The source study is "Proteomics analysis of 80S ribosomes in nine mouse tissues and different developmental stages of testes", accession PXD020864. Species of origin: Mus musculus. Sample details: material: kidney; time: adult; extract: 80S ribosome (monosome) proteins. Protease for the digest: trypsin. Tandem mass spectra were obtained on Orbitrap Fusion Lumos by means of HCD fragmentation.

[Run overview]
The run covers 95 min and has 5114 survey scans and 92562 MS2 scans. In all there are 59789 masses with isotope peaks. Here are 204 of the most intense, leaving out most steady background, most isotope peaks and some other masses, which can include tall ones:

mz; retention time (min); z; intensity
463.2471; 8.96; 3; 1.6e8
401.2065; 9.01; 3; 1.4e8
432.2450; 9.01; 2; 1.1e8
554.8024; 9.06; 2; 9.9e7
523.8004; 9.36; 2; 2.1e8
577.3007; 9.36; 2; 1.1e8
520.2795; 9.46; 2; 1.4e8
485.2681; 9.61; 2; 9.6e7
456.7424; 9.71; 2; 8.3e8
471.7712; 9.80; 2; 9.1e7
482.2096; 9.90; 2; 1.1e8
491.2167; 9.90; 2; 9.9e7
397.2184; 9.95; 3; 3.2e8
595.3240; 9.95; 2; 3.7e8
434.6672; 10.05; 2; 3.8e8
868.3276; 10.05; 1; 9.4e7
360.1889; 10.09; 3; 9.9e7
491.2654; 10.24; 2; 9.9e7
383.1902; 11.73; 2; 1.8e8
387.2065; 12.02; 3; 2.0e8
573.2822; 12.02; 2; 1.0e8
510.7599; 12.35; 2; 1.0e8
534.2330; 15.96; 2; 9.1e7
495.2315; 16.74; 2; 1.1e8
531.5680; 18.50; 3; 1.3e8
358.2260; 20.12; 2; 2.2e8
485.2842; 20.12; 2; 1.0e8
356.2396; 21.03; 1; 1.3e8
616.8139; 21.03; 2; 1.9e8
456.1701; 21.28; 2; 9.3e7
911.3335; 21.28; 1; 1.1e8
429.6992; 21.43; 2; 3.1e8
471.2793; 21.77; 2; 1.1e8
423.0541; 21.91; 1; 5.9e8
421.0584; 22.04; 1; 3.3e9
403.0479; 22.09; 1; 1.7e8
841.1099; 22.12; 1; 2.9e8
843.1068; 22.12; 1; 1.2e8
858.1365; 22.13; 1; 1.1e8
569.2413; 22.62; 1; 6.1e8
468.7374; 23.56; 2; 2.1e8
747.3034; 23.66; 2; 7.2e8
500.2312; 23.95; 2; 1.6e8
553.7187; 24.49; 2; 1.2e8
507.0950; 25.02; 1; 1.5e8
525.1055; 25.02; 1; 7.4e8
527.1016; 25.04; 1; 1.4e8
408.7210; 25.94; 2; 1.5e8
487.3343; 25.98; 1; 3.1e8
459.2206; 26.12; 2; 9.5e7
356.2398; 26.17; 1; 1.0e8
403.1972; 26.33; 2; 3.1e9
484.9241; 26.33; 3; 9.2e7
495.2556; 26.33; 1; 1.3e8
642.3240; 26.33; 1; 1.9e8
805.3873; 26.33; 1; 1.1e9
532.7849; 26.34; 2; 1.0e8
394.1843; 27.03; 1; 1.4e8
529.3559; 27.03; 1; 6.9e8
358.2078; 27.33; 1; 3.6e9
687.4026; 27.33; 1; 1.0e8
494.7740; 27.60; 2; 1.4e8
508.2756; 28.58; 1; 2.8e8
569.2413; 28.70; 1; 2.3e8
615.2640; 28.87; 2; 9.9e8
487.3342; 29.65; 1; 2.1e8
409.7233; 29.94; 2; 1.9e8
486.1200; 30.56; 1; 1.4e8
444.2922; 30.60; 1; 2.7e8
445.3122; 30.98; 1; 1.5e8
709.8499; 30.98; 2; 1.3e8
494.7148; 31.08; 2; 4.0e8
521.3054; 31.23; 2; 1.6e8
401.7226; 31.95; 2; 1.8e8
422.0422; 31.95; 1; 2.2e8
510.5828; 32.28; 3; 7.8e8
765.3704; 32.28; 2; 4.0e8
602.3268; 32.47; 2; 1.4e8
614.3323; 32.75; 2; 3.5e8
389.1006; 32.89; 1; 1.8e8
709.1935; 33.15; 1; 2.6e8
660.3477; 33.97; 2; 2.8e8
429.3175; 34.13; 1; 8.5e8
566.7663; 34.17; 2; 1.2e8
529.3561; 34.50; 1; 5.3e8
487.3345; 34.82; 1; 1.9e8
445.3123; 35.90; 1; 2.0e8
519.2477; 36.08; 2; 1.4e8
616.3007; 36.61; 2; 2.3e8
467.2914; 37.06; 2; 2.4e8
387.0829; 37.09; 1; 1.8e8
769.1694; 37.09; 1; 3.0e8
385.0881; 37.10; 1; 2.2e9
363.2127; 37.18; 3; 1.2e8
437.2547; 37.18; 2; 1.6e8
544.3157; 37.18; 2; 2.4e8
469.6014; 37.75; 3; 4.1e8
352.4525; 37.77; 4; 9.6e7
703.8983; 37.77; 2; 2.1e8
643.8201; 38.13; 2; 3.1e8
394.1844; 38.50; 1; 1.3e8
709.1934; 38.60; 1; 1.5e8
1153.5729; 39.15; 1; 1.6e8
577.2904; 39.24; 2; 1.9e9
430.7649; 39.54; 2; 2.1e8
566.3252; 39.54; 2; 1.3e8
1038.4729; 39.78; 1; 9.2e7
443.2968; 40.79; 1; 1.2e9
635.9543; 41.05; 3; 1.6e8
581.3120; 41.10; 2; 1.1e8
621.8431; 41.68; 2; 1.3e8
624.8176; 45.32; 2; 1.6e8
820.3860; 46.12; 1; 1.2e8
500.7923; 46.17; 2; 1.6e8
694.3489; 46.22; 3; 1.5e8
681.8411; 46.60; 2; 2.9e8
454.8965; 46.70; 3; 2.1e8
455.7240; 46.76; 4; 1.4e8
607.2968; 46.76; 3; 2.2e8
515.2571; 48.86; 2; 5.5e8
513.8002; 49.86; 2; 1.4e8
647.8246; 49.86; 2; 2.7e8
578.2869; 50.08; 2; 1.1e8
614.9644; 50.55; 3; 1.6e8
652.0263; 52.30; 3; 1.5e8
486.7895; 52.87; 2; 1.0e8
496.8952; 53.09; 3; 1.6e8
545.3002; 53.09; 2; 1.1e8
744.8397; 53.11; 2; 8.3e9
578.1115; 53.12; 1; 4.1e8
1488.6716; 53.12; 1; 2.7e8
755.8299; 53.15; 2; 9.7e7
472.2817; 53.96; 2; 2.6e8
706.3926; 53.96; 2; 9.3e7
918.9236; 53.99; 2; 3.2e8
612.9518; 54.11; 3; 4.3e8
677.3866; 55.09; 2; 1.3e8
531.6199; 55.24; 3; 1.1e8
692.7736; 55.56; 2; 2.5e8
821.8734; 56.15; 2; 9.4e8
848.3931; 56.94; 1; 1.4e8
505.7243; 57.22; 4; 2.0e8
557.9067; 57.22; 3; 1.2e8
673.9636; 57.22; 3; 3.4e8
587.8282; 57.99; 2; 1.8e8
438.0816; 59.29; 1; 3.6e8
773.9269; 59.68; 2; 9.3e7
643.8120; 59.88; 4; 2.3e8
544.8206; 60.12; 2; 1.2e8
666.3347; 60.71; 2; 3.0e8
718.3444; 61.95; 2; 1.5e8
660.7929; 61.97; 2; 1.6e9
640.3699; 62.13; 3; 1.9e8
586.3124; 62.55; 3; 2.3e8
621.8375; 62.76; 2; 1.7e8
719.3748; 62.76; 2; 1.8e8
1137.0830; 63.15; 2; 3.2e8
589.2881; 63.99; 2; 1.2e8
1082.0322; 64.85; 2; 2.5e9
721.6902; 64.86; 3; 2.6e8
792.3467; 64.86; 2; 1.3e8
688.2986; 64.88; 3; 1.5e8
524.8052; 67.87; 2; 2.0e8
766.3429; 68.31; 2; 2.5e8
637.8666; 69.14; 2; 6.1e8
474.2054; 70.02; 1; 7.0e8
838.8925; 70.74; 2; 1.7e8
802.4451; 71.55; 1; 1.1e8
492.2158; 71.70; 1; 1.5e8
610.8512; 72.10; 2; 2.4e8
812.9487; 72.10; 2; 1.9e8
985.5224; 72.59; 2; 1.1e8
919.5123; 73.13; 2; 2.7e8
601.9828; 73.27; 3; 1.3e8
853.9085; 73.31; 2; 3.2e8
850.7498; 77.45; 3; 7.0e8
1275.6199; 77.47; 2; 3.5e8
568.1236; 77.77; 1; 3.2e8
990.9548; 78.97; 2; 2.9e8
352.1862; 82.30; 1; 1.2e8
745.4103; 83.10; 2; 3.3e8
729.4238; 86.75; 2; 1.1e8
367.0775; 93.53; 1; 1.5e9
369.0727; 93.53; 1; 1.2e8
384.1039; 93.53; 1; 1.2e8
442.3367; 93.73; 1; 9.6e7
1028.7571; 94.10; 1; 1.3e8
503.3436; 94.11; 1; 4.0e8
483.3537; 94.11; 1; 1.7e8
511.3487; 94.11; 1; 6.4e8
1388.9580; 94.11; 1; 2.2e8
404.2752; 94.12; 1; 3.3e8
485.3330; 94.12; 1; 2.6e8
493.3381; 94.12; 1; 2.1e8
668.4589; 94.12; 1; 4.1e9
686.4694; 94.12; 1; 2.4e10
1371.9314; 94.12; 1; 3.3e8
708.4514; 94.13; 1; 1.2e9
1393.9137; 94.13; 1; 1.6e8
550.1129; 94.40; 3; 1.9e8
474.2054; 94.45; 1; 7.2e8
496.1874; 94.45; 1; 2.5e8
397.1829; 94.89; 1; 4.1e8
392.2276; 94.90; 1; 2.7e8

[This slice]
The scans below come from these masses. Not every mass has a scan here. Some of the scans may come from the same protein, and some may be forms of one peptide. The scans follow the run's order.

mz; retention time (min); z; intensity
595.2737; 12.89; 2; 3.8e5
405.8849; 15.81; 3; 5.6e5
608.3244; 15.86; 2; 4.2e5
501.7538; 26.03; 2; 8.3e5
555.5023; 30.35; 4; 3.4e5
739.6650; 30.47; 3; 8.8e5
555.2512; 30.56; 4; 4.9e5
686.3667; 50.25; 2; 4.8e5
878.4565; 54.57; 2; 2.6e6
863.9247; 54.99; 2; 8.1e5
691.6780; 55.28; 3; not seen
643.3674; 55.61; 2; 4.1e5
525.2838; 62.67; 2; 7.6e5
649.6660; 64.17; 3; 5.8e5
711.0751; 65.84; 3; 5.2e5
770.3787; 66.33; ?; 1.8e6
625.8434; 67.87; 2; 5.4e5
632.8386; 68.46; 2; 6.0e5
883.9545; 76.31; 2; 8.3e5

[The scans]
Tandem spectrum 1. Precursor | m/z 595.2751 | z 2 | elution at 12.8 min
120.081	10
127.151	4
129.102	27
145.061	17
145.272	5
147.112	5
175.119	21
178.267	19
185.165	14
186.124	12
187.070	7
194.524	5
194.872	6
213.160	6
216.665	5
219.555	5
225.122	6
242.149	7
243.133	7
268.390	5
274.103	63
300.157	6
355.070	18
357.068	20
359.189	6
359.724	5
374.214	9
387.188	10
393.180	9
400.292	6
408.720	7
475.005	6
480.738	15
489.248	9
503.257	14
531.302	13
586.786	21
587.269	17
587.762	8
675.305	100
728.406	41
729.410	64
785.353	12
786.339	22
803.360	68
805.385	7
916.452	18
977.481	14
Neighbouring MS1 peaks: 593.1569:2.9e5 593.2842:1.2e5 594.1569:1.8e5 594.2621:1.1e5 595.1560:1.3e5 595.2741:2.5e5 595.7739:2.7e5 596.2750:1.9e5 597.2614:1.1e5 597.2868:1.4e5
Matched peaks:
* 175.119 = y1 +R
* 374.214 = y3 +AQ
* 503.257 = y4 +E
* 675.305 = y6 +GD
* 803.360 = y7 +Q
* 916.452 = y8 +L
* 145.061 = b2 +SG
* 274.103 = b3 +E
* 387.188 = b4 +L
* 785.353 = y7-18
* 786.339 = y7-17
* 393.180 = y7-18(2+)
* 359.189 = a4
* 187.070 = internal GE
* 225.122 = internal EL-18
* 242.149 = internal LQ
* 243.133 = internal EL
* 300.157 = internal GEL
Candidate: SGELQGDEAQR
Estimated probability: 0.99
From: Solute carrier organic anion transporter family member 3A1 (Slco3a1, Q8R3L5)

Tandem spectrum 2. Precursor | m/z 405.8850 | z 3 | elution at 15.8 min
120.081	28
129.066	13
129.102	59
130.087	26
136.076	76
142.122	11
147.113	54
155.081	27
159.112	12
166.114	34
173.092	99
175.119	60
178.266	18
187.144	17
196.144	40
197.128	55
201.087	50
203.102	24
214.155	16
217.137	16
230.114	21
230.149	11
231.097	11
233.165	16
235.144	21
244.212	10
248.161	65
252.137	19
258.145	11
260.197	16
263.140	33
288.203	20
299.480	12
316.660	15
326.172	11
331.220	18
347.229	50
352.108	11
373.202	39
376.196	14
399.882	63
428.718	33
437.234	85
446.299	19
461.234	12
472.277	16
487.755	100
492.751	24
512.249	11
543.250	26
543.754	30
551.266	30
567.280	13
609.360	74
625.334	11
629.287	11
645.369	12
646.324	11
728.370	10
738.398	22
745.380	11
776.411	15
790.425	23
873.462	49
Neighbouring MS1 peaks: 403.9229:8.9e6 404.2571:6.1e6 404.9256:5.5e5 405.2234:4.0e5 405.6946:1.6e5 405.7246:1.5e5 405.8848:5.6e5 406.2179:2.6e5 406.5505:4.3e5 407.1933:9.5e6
Matched peaks:
* 175.119 = y1 +R
* 331.220 = y2 +R
* 166.114 = y2(2+)
* 252.137 = y4(2+) +GD
* 316.660 = y5(2+) +E
* 373.202 = y6(2+) +L
* 873.462 = y7 +Q
* 437.234 = y7(2+)
* 487.755 = y8(2+) +T
* 728.370 = y6-17
* 428.718 = y7-17(2+)
* 326.172 = b3-17
* 214.155 = a2
* 399.882 = precursor-18(3+)
Candidate: QITQLEGDRR
Estimated probability: 0.99
From: Syntaxin-8 (Stx8, O88983)

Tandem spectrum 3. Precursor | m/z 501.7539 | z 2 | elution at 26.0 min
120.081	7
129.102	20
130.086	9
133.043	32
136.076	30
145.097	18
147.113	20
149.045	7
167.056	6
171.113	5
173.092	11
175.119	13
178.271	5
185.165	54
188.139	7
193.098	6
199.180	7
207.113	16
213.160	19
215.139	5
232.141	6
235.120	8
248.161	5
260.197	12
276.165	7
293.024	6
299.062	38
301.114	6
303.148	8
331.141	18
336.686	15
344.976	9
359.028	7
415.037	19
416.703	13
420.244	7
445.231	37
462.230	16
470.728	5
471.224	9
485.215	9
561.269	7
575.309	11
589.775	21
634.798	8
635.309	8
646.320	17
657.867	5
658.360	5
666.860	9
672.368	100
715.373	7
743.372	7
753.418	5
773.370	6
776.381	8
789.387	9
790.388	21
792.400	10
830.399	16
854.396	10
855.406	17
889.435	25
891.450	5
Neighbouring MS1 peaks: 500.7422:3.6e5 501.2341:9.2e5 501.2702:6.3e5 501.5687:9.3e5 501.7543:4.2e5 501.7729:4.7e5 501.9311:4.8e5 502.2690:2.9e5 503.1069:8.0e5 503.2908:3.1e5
Matched peaks:
* 175.119 = y1 +R
* 276.165 = y2 +T
* 462.230 = y4 +GE
* 575.309 = y5 +L
* 672.368 = y6 +P
* 336.686 = y6(2+)
* 416.703 = y7(2+) +C[+57.0215]
* 889.435 = y8 +G
* 171.113 = b2 +LG
* 331.141 = b3 +C[+57.0215]
* 303.148 = a3
* 133.043 = imm C(cam)
Candidate: LGC[+57.0215]PLGETR
Estimated probability: 0.99
From: Insulin-like growth factor-binding protein 7 (Igfbp7, Q61581)

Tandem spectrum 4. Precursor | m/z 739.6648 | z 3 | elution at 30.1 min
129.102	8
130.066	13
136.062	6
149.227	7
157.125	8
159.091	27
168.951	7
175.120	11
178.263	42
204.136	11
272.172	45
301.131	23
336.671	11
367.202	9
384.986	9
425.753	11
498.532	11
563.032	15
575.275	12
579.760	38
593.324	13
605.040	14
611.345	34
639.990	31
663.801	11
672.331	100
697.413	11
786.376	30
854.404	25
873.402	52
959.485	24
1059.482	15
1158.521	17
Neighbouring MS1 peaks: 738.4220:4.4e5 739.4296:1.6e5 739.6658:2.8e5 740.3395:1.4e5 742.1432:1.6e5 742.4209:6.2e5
Matched peaks:
* 175.120 = y1 +R
* 272.172 = y2 +P
* 575.275 = y5 +SSE
* 672.331 = y6 +P
* 336.671 = y6(2+)
* 786.376 = y7 +N
* 873.402 = y8 +S
* 1059.482 = y9 +W
* 301.131 = b2 +HY
* 1158.521 = b10
* 579.760 = b10(2+)
* 663.801 = b11-18(2+)
* 159.091 = imm W
Candidate: HYKTTPEADDWSNPSSEPR
Estimated probability: 0.90
From: [Pyruvate dehydrogenase (acetyl-transferring)] kinase isozyme 3, mitochondrial (Pdk3, Q922H2)

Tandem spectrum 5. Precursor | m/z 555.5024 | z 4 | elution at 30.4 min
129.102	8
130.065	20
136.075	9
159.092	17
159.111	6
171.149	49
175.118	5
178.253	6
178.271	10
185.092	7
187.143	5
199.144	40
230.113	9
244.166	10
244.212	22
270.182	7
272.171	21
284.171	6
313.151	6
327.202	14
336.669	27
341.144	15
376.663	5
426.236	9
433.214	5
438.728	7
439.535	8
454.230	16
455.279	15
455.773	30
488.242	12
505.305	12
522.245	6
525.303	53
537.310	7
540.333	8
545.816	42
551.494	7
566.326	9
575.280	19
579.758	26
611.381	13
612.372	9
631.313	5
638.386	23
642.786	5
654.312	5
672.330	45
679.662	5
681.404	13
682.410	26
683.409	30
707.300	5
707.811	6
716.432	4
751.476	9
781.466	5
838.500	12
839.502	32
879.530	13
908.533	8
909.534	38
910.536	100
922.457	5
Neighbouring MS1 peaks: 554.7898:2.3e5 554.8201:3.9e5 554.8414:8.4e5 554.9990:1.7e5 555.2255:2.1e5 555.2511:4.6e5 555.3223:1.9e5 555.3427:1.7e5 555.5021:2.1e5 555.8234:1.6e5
Matched peaks:
* 175.118 = y1 +R
* 272.171 = y2 +P
* 488.242 = y4 +SE
* 575.280 = y5 +S
* 672.330 = y6 +P
* 336.669 = y6(2+)
* 631.313 = b5
* 522.245 = b9(2+)
* 579.758 = b10(2+) +D
* 654.312 = y6-18
* 707.300 = b12-18(2+)
* 707.811 = b12-17(2+)
* 136.075 = imm Y
* 159.092 = imm W
Candidate: HYKTTPEADDWSNPSSEPR isolated at M+2
Estimated probability: 0.90
From: [Pyruvate dehydrogenase (acetyl-transferring)] kinase isozyme 3, mitochondrial (Pdk3, Q922H2)

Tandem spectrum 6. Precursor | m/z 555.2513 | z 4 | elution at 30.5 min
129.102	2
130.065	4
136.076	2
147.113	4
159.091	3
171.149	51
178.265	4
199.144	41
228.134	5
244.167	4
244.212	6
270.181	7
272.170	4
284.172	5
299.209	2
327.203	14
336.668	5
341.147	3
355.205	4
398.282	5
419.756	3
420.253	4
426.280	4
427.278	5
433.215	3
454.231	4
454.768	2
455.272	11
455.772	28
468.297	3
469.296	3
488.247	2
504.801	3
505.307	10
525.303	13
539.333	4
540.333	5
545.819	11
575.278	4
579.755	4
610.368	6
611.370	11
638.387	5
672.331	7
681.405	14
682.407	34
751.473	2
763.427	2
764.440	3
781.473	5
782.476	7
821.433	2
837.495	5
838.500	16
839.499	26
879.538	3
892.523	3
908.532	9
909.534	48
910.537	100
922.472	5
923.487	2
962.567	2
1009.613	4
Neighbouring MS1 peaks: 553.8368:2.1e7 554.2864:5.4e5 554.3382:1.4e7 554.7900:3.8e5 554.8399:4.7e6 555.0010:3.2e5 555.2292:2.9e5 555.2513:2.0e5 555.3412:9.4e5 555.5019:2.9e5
Matched peaks:
* 272.170 = y2 +PR
* 488.247 = y4 +SE
* 575.278 = y5 +S
* 672.331 = y6 +P
* 336.668 = y6(2+)
* 579.755 = b10(2+)
* 136.076 = imm Y
* 159.091 = imm W
Candidate: HYKTTPEADDWSNPSSEPR isolated at M+1
Estimated probability: 0.70
From: [Pyruvate dehydrogenase (acetyl-transferring)] kinase isozyme 3, mitochondrial (Pdk3, Q922H2), if the peptide is right

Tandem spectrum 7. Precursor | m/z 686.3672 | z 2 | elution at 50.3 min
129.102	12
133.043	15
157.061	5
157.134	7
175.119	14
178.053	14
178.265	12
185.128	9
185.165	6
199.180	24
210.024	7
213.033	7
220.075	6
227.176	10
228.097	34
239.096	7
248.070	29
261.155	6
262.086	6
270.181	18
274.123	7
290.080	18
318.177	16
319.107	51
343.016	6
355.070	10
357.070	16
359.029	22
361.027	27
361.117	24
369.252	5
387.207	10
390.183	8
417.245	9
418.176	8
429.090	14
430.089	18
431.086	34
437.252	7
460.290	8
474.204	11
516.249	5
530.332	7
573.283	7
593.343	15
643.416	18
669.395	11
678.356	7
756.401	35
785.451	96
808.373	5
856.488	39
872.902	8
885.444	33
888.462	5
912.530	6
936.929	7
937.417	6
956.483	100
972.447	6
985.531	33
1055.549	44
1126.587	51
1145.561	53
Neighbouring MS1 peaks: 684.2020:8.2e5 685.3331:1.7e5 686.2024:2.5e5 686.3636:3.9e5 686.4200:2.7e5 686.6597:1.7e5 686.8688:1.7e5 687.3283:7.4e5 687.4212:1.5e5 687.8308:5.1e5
Matched peaks:
* 175.119 = y1 +R
* 460.290 = y4 +SVV
* 785.451 = y7 +PVE
* 856.488 = y8 +A
* 985.531 = y9 +E
* 1145.561 = y10 +C[+57.0215]
* 573.283 = y10(2+)
* 227.176 = b2 +IL
* 387.207 = b3 +C[+57.0215]
* 516.249 = b4 +E
* 199.180 = a2
* 361.117 = internal C[+57.0215]EA
* 474.204 = internal LC[+57.0215]EA
* 133.043 = imm C(cam)
Candidate: ILC[+57.0215]EAPVESVVR
Estimated probability: 0.99
From: Aspartate--tRNA ligase, mitochondrial (Dars2, Q8BIP0)
Probable second peptide in the scan: SC[+57.0215]AVAEYGVYVR (2+), giving b2 248.070, b3 319.107, b4 418.176, y3 437.252, y5 593.343, y6 756.401, y7 885.444, y8 956.483, y9 1055.549, y10 1126.587

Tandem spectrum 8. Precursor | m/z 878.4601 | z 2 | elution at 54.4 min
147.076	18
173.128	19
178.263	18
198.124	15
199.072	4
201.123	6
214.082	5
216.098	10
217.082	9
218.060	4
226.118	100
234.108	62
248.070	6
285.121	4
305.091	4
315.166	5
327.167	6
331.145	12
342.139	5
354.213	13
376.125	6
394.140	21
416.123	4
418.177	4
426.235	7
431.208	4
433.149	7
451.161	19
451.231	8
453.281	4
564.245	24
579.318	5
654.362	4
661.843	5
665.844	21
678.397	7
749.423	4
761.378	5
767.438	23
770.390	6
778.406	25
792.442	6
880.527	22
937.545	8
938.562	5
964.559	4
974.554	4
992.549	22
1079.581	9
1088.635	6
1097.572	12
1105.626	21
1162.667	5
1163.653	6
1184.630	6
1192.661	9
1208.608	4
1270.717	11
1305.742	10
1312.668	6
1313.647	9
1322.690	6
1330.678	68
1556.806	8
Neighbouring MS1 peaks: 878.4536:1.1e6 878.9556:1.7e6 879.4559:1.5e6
Matched peaks:
* 147.076 = y1 +Q
* 234.108 = y2 +S
* 394.140 = y3 +C[+57.0215]
* 451.161 = y4 +G
* 564.245 = y5 +L
* 1330.678 = y12
* 665.844 = y12(2+)
* 778.406 = y14(2+) +PQ
* 201.123 = b2 +SL
* 426.235 = b4 +PQ
* 992.549 = b9
* 1079.581 = b10 +S
* 1192.661 = b11 +I
* 1305.742 = b12 +L
* 216.098 = y2-18
* 217.082 = y2-17
* 376.125 = y3-18
* 433.149 = y4-18
* 1312.668 = y12-18
* 1313.647 = y12-17
* 974.554 = b9-18
* 173.128 = a2
* 964.559 = a9
* 198.124 = internal PQ-28
* 218.060 = internal GC[+57.0215]
* 226.118 = internal PQ
* 248.070 = internal C[+57.0215]S
* 305.091 = internal GC[+57.0215]S
* 315.166 = internal NSI
* 331.145 = internal LGC[+57.0215]
* 354.213 = internal PQK
* 418.177 = internal LGC[+57.0215]S
* 451.231 = internal PQPQ
* 453.281 = internal PQKV
* 654.362 = internal PQKVNS
* 678.397 = internal PQPQKV
Candidate: SLPQPQKVNSILGC[+57.0215]SQ
Estimated probability: 0.90
From: Hemopexin (Hpx, Q91X72)

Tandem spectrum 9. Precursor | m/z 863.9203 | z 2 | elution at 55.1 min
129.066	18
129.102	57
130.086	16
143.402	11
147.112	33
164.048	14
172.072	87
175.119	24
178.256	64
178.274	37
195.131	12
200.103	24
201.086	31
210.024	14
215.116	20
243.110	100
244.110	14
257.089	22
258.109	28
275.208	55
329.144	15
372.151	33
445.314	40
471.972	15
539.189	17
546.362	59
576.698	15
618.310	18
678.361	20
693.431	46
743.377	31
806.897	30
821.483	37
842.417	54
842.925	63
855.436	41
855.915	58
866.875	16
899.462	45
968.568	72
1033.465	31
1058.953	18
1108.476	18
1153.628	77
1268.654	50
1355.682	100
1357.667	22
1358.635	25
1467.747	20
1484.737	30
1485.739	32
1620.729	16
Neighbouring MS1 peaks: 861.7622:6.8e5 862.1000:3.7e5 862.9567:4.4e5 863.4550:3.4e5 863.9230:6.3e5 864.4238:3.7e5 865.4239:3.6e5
Matched peaks:
* 147.112 = y1 +K
* 275.208 = y2 +K
* 445.314 = y4 +GI
* 546.362 = y5 +T
* 693.431 = y6 +F
* 821.483 = y7 +Q
* 968.568 = y8 +F
* 1153.628 = y10 +GQ
* 1268.654 = y11 +D
* 1355.682 = y12 +S
* 678.361 = y12(2+)
* 1484.737 = y13 +E
* 806.897 = y15(2+) +GA
* 172.072 = b2 +[+43.0058]-AG
* 243.110 = b3 +A
* 372.151 = b4 +E
* 129.102 = y1-18
* 130.086 = y1-17
* 215.116 = a3
* 129.066 = internal GA
* 201.086 = internal AE
* 258.109 = internal GAE
* 1485.739 = y13 M+1
Candidate: [+43.0058]-AGAESDGQFQFTGIKK
Estimated probability: 0.90
From: ATP synthase F(0) complex subunit k, mitochondrial (Atp5mk, Q78IK2)

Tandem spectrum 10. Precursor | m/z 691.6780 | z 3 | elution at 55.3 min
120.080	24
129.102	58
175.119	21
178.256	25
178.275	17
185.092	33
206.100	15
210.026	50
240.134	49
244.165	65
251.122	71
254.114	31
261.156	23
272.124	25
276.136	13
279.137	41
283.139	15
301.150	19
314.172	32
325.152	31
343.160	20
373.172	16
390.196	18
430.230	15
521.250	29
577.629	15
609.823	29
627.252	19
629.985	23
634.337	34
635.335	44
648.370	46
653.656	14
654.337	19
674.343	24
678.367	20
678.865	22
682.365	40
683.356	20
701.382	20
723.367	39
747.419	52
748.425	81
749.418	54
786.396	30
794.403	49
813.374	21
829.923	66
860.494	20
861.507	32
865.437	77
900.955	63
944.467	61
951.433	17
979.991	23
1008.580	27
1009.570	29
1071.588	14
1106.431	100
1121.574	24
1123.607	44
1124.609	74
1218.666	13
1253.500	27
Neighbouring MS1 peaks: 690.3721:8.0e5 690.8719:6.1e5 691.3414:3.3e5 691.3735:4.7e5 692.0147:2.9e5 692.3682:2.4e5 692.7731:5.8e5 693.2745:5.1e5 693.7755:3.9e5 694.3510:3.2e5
Matched peaks:
* 175.119 = y1 +R
* 701.382 = y5
* 1071.588 = y8 +EKL
* 1218.666 = y9 +F
* 678.367 = y10(2+) +H
* 786.396 = y12(2+) +SE
* 829.923 = y13(2+) +S
* 865.437 = y14(2+) +A
* 900.955 = y15(2+) +A
* 944.467 = y16(2+) +S
* 629.985 = y16(3+)
* 979.991 = y17(2+) +A
* 683.356 = y5-18
* 301.150 = internal ASAA
* 120.080 = imm F
* 678.865 = y10(2+) M+1
Candidate: [+43.0058]-AASAASSEHFEKLHEIFR
Estimated probability: 0.70
From: Vesicle transport through interaction with t-SNAREs homolog 1B (Vti1b, O88384), if the peptide is right

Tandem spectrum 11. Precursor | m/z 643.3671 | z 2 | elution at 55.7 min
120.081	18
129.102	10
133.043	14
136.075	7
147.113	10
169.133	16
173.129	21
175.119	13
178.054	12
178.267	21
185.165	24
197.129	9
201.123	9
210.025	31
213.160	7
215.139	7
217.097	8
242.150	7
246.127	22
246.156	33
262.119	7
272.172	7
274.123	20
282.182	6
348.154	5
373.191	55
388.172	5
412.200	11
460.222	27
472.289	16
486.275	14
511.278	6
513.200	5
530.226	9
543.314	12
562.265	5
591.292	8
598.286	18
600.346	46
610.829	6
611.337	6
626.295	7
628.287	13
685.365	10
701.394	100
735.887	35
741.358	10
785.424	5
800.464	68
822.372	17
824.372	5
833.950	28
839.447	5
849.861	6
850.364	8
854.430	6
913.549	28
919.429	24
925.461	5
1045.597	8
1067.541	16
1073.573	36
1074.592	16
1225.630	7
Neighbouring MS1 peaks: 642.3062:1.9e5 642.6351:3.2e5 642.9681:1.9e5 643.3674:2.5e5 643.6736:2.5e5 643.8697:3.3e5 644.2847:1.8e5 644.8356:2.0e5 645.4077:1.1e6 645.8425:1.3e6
Matched peaks:
* 175.119 = y1 +R
* 472.289 = y4 +PSI
* 600.346 = y6 +GA
* 701.394 = y7 +T
* 800.464 = y8 +V
* 913.549 = y9 +L
* 1073.573 = y10 +C[+57.0215]
* 213.160 = b2 +LV
* 373.191 = b3 +C[+57.0215]
* 486.275 = b4 +L
* 185.165 = a2
* 133.043 = imm C(cam)
Candidate: LVC[+57.0215]LVTGAPSIR
Estimated probability: 0.99
From: Aspartate--tRNA ligase, mitochondrial (Dars2, Q8BIP0)

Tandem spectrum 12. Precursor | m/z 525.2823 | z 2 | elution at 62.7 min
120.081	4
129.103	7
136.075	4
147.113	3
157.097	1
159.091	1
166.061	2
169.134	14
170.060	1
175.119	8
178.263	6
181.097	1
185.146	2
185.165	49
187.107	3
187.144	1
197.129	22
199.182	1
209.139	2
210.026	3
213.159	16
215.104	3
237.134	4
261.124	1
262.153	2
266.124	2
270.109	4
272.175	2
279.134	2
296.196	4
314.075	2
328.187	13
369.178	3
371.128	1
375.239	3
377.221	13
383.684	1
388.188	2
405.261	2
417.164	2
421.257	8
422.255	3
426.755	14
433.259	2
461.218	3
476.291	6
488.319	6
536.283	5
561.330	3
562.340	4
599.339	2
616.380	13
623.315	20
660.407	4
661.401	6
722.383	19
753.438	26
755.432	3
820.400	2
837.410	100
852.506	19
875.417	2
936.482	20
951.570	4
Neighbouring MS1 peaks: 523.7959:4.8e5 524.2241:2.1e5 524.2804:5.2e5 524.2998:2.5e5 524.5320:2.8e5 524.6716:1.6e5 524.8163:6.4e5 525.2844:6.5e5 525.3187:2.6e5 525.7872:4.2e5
Matched peaks:
* 175.119 = y1 +R
* 421.257 = y3 +VF
* 536.283 = y4 +D
* 623.315 = y5 +S
* 722.383 = y6 +V
* 837.410 = y7 +D
* 936.482 = y8 +V
* 213.159 = b2 +IV
* 328.187 = b3 +D
* 185.165 = a2
* 187.107 = internal VS
* 215.104 = internal VD
* 417.164 = internal DVSD
* 120.081 = imm F
Candidate: IVDVSDVFR
Estimated probability: 0.99
From: Aspartate--tRNA ligase, mitochondrial (Dars2, Q8BIP0)

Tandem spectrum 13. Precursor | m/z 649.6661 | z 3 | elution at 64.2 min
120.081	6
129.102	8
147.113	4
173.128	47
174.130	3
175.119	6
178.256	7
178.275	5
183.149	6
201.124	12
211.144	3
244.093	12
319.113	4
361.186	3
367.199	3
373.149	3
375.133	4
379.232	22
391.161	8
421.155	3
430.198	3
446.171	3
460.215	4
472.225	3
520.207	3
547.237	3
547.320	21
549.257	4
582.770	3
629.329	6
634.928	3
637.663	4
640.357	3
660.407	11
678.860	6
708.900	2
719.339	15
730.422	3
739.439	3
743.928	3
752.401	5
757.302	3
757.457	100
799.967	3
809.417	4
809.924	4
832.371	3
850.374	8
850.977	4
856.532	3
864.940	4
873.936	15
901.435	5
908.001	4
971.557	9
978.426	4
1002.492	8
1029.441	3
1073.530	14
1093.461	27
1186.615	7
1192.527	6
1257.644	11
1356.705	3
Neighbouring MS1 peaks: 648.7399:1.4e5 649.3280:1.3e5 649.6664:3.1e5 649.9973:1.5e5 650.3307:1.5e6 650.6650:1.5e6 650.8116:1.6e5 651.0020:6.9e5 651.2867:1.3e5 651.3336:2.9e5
Matched peaks:
* 147.113 = y1 +K
* 367.199 = y3 +GY
* 901.435 = y8
* 1002.492 = y9 +T
* 1073.530 = y10 +A
* 1186.615 = y11 +L
* 1257.644 = y12 +A
* 629.329 = y12(2+)
* 1356.705 = y13 +V
* 678.860 = y13(2+)
* 752.401 = y14(2+) +F
* 809.417 = y15(2+) +N
* 873.936 = y16(2+) +E
* 201.124 = b2 +TV
* 129.102 = y1-18
* 864.940 = y16-18(2+)
* 173.128 = a2
* 361.186 = internal NFV
* 373.149 = internal ENF-18
* 391.161 = internal ENF
* 120.081 = imm F
* 174.130 = a2 M+1
* 809.924 = y15(2+) M+1
Candidate: TVENFVALATGEKGYGYK
Estimated probability: 0.99
From: Peptidyl-prolyl cis-trans isomerase C (Ppic, P30412)

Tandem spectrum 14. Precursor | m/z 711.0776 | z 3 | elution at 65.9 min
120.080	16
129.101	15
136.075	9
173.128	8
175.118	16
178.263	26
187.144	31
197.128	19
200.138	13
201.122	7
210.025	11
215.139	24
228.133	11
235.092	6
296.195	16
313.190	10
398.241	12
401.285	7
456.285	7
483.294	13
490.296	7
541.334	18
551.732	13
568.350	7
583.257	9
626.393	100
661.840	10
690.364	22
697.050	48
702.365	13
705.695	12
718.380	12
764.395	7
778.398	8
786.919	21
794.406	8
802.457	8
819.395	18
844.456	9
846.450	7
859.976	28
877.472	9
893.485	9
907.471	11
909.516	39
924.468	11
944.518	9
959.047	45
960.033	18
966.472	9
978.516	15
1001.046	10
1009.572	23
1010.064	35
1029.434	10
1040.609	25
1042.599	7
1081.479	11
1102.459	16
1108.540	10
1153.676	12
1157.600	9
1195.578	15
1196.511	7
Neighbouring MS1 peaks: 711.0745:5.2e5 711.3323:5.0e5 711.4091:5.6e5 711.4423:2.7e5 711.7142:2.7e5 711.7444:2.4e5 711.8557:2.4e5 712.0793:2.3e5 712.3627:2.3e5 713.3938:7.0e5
Matched peaks:
* 702.365 = y7
* 1040.609 = y10 +PLK
* 1153.676 = y11 +I
* 802.457 = y15(2+)
* 859.976 = y16(2+) +D
* 909.516 = y17(2+) +V
* 959.047 = y18(2+) +V
* 1009.572 = y19(2+) +T
* 215.139 = b2 +IT
* 978.516 = b9
* 568.350 = y11-18(2+)
* 1001.046 = y19-17(2+)
* 197.128 = b2-18
* 296.195 = b3-18
* 187.144 = a2
Candidate: ITVVDALHEIPLKKGEGAQL
Estimated probability: 0.90
From: Insulin-like growth factor-binding protein 7 (Igfbp7, Q61581)

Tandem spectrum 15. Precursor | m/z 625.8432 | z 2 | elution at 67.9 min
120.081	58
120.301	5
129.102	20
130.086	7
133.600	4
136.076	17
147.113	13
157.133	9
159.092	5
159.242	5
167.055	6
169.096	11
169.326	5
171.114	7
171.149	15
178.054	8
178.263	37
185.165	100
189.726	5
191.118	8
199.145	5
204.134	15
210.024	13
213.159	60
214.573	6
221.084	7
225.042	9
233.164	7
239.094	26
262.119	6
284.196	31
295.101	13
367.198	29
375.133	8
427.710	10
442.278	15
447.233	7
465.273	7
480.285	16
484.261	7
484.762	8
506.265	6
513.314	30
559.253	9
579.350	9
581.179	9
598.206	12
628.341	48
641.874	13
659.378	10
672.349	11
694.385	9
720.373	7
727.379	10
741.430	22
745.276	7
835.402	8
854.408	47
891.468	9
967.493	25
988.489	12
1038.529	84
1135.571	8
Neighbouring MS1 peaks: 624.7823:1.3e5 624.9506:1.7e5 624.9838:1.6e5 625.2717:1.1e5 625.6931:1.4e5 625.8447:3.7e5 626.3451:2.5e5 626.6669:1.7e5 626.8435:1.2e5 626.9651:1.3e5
Matched peaks:
* 147.113 = y1 +K
* 204.134 = y2 +G
* 367.198 = y3 +Y
* 480.285 = y4 +L
* 579.350 = y5 +V
* 854.408 = y7 +C[+57.0215]D
* 427.710 = y7(2+)
* 967.493 = y8 +L
* 1038.529 = y9 +A
* 213.159 = b2 +LV
* 284.196 = b3 +A
* 129.102 = y1-18
* 130.086 = y1-17
* 185.165 = a2
* 171.114 = internal VA
* 375.133 = internal C[+57.0215]DV
* 136.076 = imm Y
Candidate: LVALC[+57.0215]DVLYGK
Estimated probability: 0.99
From: ADP-ribosyl cyclase/cyclic ADP-ribose hydrolase 2 (Bst1, Q64277)

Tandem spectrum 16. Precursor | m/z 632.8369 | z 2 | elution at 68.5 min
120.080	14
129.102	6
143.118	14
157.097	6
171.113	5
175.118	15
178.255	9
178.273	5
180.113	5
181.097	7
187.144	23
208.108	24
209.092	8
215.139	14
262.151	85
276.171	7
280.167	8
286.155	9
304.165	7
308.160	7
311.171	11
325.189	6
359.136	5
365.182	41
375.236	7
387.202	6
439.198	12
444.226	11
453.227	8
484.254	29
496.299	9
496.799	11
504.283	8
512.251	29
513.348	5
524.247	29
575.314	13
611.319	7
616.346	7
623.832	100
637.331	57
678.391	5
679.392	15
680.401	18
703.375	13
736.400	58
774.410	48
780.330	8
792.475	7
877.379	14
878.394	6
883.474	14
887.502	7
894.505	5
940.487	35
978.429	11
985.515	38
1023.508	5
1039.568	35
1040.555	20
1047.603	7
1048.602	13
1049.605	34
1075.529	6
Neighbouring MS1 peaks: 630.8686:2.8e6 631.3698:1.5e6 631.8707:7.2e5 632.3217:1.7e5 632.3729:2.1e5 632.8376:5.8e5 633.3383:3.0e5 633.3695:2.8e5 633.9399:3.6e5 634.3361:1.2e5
Matched peaks:
* 175.118 = y1 +R
* 262.151 = y2 +S
* 524.247 = y4 +FD
* 637.331 = y5 +I
* 736.400 = y6 +V
* 883.474 = y7 +F
* 940.487 = y8 +G
* 1039.568 = y9 +V
* 325.189 = b3 +QPV
* 208.108 = b2-18
* 209.092 = b2-17
* 308.160 = b3-17
* 365.182 = b4-17
* 512.251 = b5-17
* 611.319 = b6-17
* 985.515 = b9-18
* 623.832 = precursor-18(2+)
* 129.102 = internal VG-28
* 157.097 = internal VG
* 304.165 = internal VGF
* 120.080 = imm F
Candidate: QPVGFVIFDSR
Estimated probability: 0.99
From: RNA-binding protein with multiple splicing 2 (Rbpms2, Q8VC52)

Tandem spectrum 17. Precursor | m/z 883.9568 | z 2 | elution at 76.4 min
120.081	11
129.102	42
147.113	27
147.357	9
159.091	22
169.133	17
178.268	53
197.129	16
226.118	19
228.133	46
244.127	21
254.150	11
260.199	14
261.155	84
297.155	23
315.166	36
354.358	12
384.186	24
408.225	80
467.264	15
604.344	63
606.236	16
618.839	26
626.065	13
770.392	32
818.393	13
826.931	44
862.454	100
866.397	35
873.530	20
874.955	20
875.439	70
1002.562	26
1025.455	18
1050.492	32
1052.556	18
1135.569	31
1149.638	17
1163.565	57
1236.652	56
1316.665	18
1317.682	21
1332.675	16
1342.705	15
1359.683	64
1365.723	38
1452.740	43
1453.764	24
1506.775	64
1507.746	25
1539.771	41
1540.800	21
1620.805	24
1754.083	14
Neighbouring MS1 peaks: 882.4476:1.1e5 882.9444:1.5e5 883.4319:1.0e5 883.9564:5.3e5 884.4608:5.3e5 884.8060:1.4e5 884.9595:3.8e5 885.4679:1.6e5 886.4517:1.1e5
Matched peaks:
* 147.113 = y1 +K
* 261.155 = y2 +N
* 408.225 = y3 +F
* 604.344 = y5 +PV
* 873.530 = y7 +RL
* 1002.562 = y8 +E
* 1149.638 = y9 +F
* 1236.652 = y10 +S
* 618.839 = y10(2+)
* 1365.723 = y11 +E
* 1452.740 = y12 +S
* 1539.771 = y13 +S
* 770.392 = y13(2+)
* 826.931 = y14(2+) +L
* 228.133 = b2 +[+43.0058]-AL
* 315.166 = b3 +S
* 1050.492 = b9
* 1163.565 = b10 +L
* 1359.683 = b12 +PV
* 1506.775 = b13 +F
* 1620.805 = b14 +N
* 129.102 = y1-18
* 244.127 = y2-17
* 297.155 = b3-18
* 384.186 = b4-18
* 1135.569 = a10
* 874.955 = precursor-18(2+)
* 875.439 = precursor-17(2+)
* 169.133 = internal PV-28
* 197.129 = internal PV
* 120.081 = imm F
Candidate: [+43.0058]-ALSSESFERLPVFNK
Estimated probability: 0.85
From: [Pyruvate dehydrogenase (acetyl-transferring)] kinase isozyme 3, mitochondrial (Pdk3, Q922H2)

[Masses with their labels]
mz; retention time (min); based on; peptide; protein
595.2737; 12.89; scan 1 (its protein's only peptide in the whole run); SGELQGDEAQR; Slco3a1 (rests on one peptide)
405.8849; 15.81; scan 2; QITQLEGDRR; Stx8
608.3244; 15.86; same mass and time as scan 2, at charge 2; QITQLEGDRR; Stx8
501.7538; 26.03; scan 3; LGC[+57.0215]PLGETR; Igfbp7
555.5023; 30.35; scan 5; HYKTTPEADDWSNPSSEPR isolated at M+2; Pdk3
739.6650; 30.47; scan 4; HYKTTPEADDWSNPSSEPR; Pdk3
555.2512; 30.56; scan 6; HYKTTPEADDWSNPSSEPR isolated at M+1 (uncertain); Pdk3, if the peptide is right
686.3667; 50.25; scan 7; ILC[+57.0215]EAPVESVVR; Dars2
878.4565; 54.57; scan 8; SLPQPQKVNSILGC[+57.0215]SQ; Hpx
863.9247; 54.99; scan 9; [+43.0058]-AGAESDGQFQFTGIKK; Atp5mk
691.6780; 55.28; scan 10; [+43.0058]-AASAASSEHFEKLHEIFR (uncertain); Vti1b, if the peptide is right
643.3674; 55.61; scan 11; LVC[+57.0215]LVTGAPSIR; Dars2
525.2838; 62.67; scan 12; IVDVSDVFR; Dars2
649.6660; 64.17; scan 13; TVENFVALATGEKGYGYK; Ppic
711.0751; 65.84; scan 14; ITVVDALHEIPLKKGEGAQL; Igfbp7
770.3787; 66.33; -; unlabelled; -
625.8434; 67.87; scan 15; LVALC[+57.0215]DVLYGK; Bst1
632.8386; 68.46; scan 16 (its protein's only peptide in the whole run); QPVGFVIFDSR; Rbpms2 (rests on one peptide)
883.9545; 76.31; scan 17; [+43.0058]-ALSSESFERLPVFNK; Pdk3

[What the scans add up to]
- Scans 3 and 14: 2 peptides of Insulin-like growth factor-binding protein 7 (Igfbp7, Q61581). These scans cover residues 45-53 and 262-281 of its 281 residues.
- Scans 4, 5 and 17: 2 peptides of [Pyruvate dehydrogenase (acetyl-transferring)] kinase isozyme 3, mitochondrial (Pdk3, Q922H2). These scans cover residues 360-374 and 379-397 of its 415 residues. Scan 6 may belong here too.
- Scans 7, 11 and 12: 3 peptides of Aspartate--tRNA ligase, mitochondrial (Dars2, Q8BIP0). These scans cover residues 105-116, 340-348 and 587-598 of its 653 residues.